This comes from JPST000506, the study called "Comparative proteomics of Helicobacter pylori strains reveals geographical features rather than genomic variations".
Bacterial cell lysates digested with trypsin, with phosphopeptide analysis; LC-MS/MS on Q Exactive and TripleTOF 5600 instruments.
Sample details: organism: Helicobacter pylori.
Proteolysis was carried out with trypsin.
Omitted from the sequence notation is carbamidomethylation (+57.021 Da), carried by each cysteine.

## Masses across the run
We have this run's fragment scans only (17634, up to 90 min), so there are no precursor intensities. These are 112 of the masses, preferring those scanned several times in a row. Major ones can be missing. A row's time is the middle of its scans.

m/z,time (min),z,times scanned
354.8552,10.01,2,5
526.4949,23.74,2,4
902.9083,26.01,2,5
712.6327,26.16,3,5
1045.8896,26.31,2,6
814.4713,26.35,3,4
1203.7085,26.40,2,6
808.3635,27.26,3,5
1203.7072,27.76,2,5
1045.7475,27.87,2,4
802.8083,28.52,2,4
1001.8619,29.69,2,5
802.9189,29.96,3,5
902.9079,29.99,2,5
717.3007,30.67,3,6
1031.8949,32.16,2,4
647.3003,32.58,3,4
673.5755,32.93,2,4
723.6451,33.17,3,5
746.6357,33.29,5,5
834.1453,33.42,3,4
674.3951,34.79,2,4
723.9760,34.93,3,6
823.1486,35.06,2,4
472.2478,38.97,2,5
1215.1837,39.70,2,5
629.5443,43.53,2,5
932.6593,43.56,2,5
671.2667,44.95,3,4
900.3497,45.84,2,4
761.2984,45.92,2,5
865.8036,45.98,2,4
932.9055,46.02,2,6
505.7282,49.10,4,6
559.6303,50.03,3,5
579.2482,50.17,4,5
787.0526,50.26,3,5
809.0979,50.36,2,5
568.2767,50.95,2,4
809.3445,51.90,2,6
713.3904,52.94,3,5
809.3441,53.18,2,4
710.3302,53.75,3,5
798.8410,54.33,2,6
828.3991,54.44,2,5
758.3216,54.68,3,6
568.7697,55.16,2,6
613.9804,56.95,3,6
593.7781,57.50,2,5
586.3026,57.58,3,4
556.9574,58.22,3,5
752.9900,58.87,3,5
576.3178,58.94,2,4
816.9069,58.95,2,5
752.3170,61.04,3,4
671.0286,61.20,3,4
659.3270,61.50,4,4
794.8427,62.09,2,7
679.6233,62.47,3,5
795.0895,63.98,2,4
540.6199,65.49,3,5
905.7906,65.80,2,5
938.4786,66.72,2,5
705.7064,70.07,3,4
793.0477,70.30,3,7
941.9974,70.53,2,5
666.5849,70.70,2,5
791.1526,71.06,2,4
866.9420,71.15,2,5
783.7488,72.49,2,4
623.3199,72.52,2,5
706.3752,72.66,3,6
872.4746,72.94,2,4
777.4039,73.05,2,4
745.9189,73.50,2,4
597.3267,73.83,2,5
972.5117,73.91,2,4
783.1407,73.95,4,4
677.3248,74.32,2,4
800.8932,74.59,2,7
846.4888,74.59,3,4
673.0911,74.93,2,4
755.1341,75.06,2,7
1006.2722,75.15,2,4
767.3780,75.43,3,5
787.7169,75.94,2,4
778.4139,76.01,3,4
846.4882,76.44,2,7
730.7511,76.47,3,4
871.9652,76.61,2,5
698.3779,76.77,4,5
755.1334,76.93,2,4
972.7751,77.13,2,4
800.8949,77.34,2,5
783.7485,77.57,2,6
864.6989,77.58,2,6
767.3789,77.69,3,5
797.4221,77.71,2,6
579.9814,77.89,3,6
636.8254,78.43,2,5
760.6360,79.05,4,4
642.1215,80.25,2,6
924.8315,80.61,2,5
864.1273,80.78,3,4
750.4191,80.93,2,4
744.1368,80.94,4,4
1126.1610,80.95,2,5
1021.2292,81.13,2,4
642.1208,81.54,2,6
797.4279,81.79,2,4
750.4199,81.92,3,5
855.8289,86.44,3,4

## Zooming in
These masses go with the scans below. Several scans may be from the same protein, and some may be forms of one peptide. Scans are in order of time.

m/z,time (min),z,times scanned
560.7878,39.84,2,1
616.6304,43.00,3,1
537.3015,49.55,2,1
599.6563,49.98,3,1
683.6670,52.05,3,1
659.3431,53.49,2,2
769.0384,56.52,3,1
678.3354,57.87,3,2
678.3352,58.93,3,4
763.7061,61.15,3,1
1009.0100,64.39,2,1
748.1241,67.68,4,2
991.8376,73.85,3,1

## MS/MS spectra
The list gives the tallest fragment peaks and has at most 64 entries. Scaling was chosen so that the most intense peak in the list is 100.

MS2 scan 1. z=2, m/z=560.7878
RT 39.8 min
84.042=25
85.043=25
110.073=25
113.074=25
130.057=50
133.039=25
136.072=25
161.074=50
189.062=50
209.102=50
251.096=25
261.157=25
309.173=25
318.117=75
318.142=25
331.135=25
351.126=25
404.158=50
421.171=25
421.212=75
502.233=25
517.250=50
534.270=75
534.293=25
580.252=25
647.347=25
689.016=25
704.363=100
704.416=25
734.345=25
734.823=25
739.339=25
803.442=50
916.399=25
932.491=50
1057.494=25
Suggested sequence: GMEVGLICNK (confident)
Source protein: Hydantoinase/oxoprolinase family protein (HGK51_03390, A0ABD7CCN3)
Labelled peaks:
a2+: 161.07
y2+: 261.16
b3+: 318.12
y3-NH3+: 404.16
y4-NH3+: 517.25
y4+: 534.27
y5+: 647.35
y6+: 704.36
y7+: 803.44
y8+: 932.49

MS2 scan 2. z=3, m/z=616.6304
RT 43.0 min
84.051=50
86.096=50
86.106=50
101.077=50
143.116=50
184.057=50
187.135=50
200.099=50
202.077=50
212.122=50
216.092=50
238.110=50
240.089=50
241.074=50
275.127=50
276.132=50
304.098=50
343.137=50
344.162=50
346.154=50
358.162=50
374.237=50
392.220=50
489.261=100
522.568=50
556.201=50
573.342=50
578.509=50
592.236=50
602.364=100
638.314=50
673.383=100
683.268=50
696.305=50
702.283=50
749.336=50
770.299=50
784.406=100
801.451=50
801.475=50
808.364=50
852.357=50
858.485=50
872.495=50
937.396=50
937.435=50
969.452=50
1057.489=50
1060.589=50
Suggested sequence: [Gln->pyro-Glu]-QTASNTDSSTAQAIDNLK (probable)
Source protein: Outer membrane protein/porin (hopA, A0A238GTL0)
Labelled peaks:
immonium L/I: 86.10
y3+: 374.24
y7-H2O++: 392.22
y4+: 489.26
y6+: 673.38
b7-H2O+: 683.27
b8-H2O+: 770.30
y7-NH3+: 784.41
y7+: 801.45
y8+: 872.50

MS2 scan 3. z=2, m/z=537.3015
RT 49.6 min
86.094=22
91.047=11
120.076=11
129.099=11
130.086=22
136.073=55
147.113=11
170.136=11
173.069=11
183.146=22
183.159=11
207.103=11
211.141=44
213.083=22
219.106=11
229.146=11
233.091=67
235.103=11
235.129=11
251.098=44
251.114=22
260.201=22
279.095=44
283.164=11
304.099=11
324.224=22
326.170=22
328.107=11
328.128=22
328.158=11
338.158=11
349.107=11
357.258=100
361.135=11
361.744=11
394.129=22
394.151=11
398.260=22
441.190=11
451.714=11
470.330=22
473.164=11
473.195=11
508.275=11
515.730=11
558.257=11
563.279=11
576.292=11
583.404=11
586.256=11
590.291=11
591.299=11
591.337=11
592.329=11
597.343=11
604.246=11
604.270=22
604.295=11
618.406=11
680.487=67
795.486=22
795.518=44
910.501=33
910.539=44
Suggested sequence: YDDPLIPLK (confident)
Source protein: Hydantoinase/oxoprolinase family protein (HGK51_03390, A0ABD7CCN3)
Labelled peaks:
immonium L/I: 86.09
y1-NH3+: 130.09
y1+: 147.11
a2+: 251.10
y2+: 260.20
b2+: 279.10
y3+: 357.26
b3+: 394.13
y7++: 398.26
y4+: 470.33
b4-H2O+: 473.16
b5-H2O+: 586.26
b5+: 604.27
y6+: 680.49
y7+: 795.49
y8+: 910.54

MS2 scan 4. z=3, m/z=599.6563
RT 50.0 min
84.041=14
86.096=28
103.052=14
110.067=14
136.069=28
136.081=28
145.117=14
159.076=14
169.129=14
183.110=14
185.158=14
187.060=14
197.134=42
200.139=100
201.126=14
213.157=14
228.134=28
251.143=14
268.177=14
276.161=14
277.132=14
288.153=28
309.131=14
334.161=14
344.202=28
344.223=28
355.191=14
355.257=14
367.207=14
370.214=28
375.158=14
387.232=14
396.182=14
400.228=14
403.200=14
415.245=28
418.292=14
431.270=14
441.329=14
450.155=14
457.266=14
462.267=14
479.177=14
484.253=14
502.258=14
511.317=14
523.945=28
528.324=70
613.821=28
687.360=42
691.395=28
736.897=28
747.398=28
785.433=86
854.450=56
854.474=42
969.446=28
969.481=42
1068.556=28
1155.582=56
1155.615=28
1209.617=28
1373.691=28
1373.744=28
Suggested sequence: NIPVFASVDYYPQRK (confident)
Source protein: Hydantoinase/oxoprolinase family protein (HGK51_03390, A0ABD7CCN3)
Labelled peaks:
immonium L/I: 86.10
a2+: 200.14
b2+: 228.13
y3+: 431.27
y4+: 528.32
y10++: 613.82
y5+: 691.40
y6+: 854.45
y7+: 969.48
y8+: 1068.56
y9+: 1155.58
y11+: 1373.69

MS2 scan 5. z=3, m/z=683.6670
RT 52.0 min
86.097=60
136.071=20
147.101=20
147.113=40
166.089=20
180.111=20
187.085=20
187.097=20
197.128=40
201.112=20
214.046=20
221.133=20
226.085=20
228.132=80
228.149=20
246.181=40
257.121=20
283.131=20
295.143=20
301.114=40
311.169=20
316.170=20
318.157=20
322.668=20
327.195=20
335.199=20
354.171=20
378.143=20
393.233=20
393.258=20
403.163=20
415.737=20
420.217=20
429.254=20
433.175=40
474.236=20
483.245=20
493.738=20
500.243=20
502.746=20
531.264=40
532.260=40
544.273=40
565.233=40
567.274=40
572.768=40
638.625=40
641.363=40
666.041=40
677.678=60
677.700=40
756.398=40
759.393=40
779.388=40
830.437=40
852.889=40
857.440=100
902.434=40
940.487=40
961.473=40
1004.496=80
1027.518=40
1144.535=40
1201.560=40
Suggested sequence: VQVM[Oxidation]GIDAGGTM[Oxidation]TDTFFVK (confident)
Source protein: Hydantoinase/oxoprolinase family protein (HGK51_03390, A0ABD7CCN3)
Labelled peaks:
immonium L/I: 86.10
y1+: 147.11
y3++: 197.13
b2+: 228.13
y2+: 246.18
internal FF: 295.14
internal DAGG: 301.11
y7-H2O++: 420.22
internal M[Oxidation]GID: 433.18
b4+: 474.24
y8-H2O++: 493.74
y8++: 502.75
b5+: 531.26
y10-H2O++: 572.77
y5+: 641.36
y6+: 756.40
y16-H2O++: 852.89
y7+: 857.44
y17-H2O++: 902.43
y8+: 1004.50
y10-H2O+: 1144.54
y11-H2O+: 1201.56

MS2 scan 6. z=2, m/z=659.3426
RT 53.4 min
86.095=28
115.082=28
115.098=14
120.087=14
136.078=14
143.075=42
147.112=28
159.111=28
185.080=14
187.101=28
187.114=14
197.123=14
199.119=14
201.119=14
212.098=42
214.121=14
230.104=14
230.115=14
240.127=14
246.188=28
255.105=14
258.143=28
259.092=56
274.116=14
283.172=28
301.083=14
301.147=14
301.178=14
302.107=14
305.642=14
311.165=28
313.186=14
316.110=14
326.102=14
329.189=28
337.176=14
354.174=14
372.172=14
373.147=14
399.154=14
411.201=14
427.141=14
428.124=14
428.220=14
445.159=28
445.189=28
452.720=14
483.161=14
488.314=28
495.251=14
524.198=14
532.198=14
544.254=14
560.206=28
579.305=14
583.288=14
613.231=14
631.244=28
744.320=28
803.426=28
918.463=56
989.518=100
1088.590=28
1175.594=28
Suggested sequence: AASVADWEEIVK (confident)
Source protein: Hydantoinase/oxoprolinase family protein (HGK51_03390, A0ABD7CCN3)
Labelled peaks:
immonium L/I: 86.10
y1+: 147.11
b3+: 230.12
y4+: 488.31
y8++: 495.25
y10-H2O++: 579.31
y6+: 803.43
y7+: 918.46
y10+: 1175.59

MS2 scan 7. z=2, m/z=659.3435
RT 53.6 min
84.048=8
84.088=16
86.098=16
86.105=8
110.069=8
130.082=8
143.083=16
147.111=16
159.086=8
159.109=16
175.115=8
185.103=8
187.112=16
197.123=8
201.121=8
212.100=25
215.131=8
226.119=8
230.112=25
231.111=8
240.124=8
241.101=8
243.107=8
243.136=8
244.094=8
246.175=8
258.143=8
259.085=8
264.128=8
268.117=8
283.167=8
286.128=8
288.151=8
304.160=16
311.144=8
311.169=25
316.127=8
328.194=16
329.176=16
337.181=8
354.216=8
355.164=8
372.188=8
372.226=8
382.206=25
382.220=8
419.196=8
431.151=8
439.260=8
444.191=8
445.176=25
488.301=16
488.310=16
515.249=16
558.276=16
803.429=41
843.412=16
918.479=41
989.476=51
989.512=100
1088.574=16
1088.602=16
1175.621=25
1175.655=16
Same precursor as scan 6 and at about the same time. Shared peaks include scan 6's b3+, y1+, y4+ and y6+.
Suggested sequence: AASVADWEEIVK (confident)
Source protein: Hydantoinase/oxoprolinase family protein (HGK51_03390, A0ABD7CCN3)
Labelled peaks:
immonium L/I: 86.10
b2+: 143.08
y1+: 147.11
b3-H2O+: 212.10
b3+: 230.11
internal ASV: 258.14
b4-H2O+: 311.17
b4+: 329.18
b5-H2O+: 382.21
y4+: 488.31
b6+: 515.25
y6+: 803.43
y8+: 989.48
y9+: 1088.57

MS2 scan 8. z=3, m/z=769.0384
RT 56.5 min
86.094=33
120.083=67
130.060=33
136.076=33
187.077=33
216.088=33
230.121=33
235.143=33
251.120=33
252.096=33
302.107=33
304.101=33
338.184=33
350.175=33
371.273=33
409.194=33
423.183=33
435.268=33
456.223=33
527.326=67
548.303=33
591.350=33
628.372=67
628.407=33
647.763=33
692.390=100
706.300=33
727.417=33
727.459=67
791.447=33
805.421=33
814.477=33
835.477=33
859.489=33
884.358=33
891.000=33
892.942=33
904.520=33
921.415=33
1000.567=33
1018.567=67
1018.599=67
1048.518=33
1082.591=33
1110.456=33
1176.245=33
Suggested sequence: VYSESACSPELGFSVTGVIM[Oxidation]R (probable)
Source protein: Hydantoinase/oxoprolinase family protein (HGK51_03390, A0ABD7CCN3)
Labelled peaks:
immonium F: 120.08
immonium Y: 136.08
a2+: 235.14
y6-NH3++: 338.18
b3+: 350.18
y6+: 692.39
y7-CH4SO+: 727.46
y7+: 791.45
b8+: 884.36
y10+: 1082.59
b10+: 1110.46

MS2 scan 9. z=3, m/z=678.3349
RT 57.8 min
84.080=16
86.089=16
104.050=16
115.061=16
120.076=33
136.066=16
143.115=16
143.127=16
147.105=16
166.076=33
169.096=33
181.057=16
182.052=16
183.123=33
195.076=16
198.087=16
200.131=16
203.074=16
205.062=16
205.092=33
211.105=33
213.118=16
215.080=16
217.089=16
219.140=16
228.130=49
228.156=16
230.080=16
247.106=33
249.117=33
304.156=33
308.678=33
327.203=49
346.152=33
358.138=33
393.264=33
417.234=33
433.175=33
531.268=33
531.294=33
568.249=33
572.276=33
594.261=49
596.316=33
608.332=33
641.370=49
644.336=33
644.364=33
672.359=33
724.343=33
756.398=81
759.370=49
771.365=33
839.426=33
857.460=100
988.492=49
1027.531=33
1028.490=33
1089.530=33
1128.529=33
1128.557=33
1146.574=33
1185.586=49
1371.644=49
Relative to scan 5, this peptide measures about 16.00 Da lighter. The peaks in common include that scan's b2+, b5+, y5+ and y6+. Shifted by that mass: that scan's y8+ to 988.49.
Suggested sequence: VQVM[Oxidation]GIDAGGTMTDTFFVK (confident)
Source protein: Hydantoinase/oxoprolinase family protein (HGK51_03390, A0ABD7CCN3)
Labelled peaks:
immonium K-NH3: 84.08
immonium M: 104.05
b2-NH3+: 211.11
b2+: 228.13
b3+: 327.20
internal M[Oxidation]GID: 433.18
b5+: 531.27
y5+: 641.37
b6+: 644.34
y6+: 756.40
b7+: 759.37
y15-H2O++: 771.37
y7-H2O+: 839.43
y8+: 988.49
b11-NH3+: 1028.49
y9+: 1089.53
y10-H2O+: 1128.53
y13-H2O+: 1371.64

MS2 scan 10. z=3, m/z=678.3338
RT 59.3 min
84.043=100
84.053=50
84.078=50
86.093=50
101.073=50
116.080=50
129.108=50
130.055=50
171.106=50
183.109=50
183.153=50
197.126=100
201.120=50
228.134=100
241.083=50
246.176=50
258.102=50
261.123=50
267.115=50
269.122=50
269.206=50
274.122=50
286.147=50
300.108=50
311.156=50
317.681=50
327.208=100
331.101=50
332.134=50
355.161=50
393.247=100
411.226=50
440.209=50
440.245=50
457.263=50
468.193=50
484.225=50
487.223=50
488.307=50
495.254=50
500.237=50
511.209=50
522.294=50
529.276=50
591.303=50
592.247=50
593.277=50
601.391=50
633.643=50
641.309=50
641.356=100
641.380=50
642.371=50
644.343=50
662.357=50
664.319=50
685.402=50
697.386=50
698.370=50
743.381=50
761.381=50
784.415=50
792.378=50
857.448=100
The same precursor as scan 9, but 2 min later. A modification may sit on another residue here, which would move the fragments between the two sites. The peaks in common include that scan's b2+, b3+ and y5+.
Suggested sequence: VQVMGIDAGGTM[Oxidation]TDTFFVK (likely); else VQVM[Oxidation]GIDAGGTMTDTFFVK (unlikely)
Source protein: Hydantoinase/oxoprolinase family protein (HGK51_03390, A0ABD7CCN3)
Labelled peaks (top candidate):
immonium Q-NH3: 84.04
y3++: 197.13
b2+: 228.13
y2+: 246.18
b3+: 327.21
y3+: 393.25
y5+: 641.36
b7+: 743.38
y7+: 857.45

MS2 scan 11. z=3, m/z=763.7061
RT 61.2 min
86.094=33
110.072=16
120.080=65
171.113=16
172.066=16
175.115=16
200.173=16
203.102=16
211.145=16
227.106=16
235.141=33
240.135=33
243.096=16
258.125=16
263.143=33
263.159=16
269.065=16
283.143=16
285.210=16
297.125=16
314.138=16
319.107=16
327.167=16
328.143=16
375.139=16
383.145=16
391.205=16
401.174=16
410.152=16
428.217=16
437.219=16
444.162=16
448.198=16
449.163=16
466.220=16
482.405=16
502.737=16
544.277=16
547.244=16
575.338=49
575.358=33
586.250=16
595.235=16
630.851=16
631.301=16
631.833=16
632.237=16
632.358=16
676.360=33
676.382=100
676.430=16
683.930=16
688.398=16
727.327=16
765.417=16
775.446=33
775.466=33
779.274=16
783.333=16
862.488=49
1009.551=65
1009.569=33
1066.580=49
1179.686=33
Relative to scan 8, the neutral mass is about 16.00 Da lighter. Moved by the same mass: scan 8's y6+ to 676.38, y7+ to 775.45, y10+ to 1066.58.
Suggested sequence: VYSESACSPELGFSVTGVIMR (probable)
Source protein: Hydantoinase/oxoprolinase family protein (HGK51_03390, A0ABD7CCN3)
Labelled peaks:
immonium L/I: 86.09
immonium F: 120.08
a2+: 235.14
b2+: 263.14
internal SPE: 314.14
internal SAC: 319.11
internal PELGF: 544.28
y5+: 575.34
y6+: 676.38
y7+: 775.45
y8+: 862.49
y9+: 1009.55
y10+: 1066.58
y11+: 1179.69

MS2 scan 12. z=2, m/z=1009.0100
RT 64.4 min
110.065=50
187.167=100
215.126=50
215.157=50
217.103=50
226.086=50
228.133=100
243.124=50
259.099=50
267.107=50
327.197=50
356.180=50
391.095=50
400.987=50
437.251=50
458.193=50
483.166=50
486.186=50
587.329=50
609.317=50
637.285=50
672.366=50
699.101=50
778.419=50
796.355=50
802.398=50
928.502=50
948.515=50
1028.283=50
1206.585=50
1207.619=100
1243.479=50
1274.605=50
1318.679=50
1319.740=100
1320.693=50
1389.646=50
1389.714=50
Suggested sequence: VQVMGIDAGGTMTDTFFVK (possible)
Source protein: Hydantoinase/oxoprolinase family protein (HGK51_03390, A0ABD7CCN3), if the peptide is right
Labelled peaks:
b2+: 228.13
b3+: 327.20
y12+: 1274.61
y13+: 1389.65

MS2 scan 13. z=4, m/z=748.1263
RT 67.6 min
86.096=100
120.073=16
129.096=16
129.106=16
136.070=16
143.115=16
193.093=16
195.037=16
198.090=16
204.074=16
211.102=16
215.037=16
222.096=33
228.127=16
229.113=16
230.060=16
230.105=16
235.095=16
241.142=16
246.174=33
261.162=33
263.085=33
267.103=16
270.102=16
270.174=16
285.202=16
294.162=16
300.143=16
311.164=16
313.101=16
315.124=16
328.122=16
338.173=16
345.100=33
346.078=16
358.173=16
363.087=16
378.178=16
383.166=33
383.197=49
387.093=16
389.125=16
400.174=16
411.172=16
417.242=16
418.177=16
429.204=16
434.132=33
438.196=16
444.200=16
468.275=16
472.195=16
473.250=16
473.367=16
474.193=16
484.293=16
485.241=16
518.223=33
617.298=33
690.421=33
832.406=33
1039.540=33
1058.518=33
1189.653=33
Suggested sequence: LLGETLGYDNIACSDIGGTSFDM[Oxidation]ALIVK (possible)
Source protein: Hydantoinase/oxoprolinase family protein (HGK51_03390, A0ABD7CCN3), if the peptide is right
Labelled peaks:
immonium L/I: 86.10
y6+: 690.42
y9+: 1039.54
b10-H2O+: 1058.52

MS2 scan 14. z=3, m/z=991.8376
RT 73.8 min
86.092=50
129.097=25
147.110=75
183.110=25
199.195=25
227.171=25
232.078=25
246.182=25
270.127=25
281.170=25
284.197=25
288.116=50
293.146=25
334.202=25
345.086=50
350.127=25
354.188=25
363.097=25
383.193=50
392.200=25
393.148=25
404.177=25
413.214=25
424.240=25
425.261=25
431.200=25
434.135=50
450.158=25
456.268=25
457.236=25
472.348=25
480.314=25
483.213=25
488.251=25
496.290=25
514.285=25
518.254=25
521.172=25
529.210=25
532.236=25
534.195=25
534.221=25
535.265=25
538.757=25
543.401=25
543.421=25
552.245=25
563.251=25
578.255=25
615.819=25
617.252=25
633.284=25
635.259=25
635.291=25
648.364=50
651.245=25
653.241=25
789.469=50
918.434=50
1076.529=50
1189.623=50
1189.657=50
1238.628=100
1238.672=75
Suggested sequence: LLGETLGYDNIACSDIGGTSFDMALIVK (probable)
Source protein: Hydantoinase/oxoprolinase family protein (HGK51_03390, A0ABD7CCN3)
Labelled peaks:
y1+: 147.11
b2+: 227.17
y2+: 246.18
b3+: 284.20
internal GET: 288.12
internal CSD-H2O: 345.09
internal CSD: 363.10
internal ACSD: 434.14
internal GYDN: 450.16
y4+: 472.35
b5+: 514.29
y7+: 789.47
b10+: 1076.53
b11+: 1189.62
y12+: 1238.63

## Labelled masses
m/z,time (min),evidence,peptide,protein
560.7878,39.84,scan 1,GMEVGLICNK,Hydantoinase/oxoprolinase family protein (A0ABD7CCN3)
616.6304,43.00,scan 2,[Gln->pyro-Glu]-QTASNTDSSTAQAIDNLK,hopA
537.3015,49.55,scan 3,YDDPLIPLK,Hydantoinase/oxoprolinase family protein (A0ABD7CCN3)
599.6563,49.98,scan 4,NIPVFASVDYYPQRK,Hydantoinase/oxoprolinase family protein (A0ABD7CCN3)
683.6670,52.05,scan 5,VQVM[Oxidation]GIDAGGTM[Oxidation]TDTFFVK,Hydantoinase/oxoprolinase family protein (A0ABD7CCN3)
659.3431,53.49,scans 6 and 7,AASVADWEEIVK,Hydantoinase/oxoprolinase family protein (A0ABD7CCN3)
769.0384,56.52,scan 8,VYSESACSPELGFSVTGVIM[Oxidation]R,Hydantoinase/oxoprolinase family protein (A0ABD7CCN3)
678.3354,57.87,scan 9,VQVM[Oxidation]GIDAGGTMTDTFFVK,Hydantoinase/oxoprolinase family protein (A0ABD7CCN3)
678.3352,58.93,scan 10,VQVMGIDAGGTM[Oxidation]TDTFFVK (site uncertain),Hydantoinase/oxoprolinase family protein (A0ABD7CCN3)
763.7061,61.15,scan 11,VYSESACSPELGFSVTGVIMR,Hydantoinase/oxoprolinase family protein (A0ABD7CCN3)
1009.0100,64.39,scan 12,VQVMGIDAGGTMTDTFFVK (uncertain),"Hydantoinase/oxoprolinase family protein (A0ABD7CCN3), if the peptide is right"
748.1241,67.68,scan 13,LLGETLGYDNIACSDIGGTSFDM[Oxidation]ALIVK (uncertain),"Hydantoinase/oxoprolinase family protein (A0ABD7CCN3), if the peptide is right"
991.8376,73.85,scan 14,LLGETLGYDNIACSDIGGTSFDMALIVK,Hydantoinase/oxoprolinase family protein (A0ABD7CCN3)

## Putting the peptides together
- Scans 1, 3, 4, 5, 6, 7, 8, 9, 10, 11 and 14: 7 peptides of Hydantoinase/oxoprolinase family protein (HGK51_03390, A0ABD7CCN3). These scans cover residues 6-24, 86-95, 126-134, 204-218, 290-317, 584-595 and 604-624 of its 713 residues. Scans 12 and 13 may belong here too.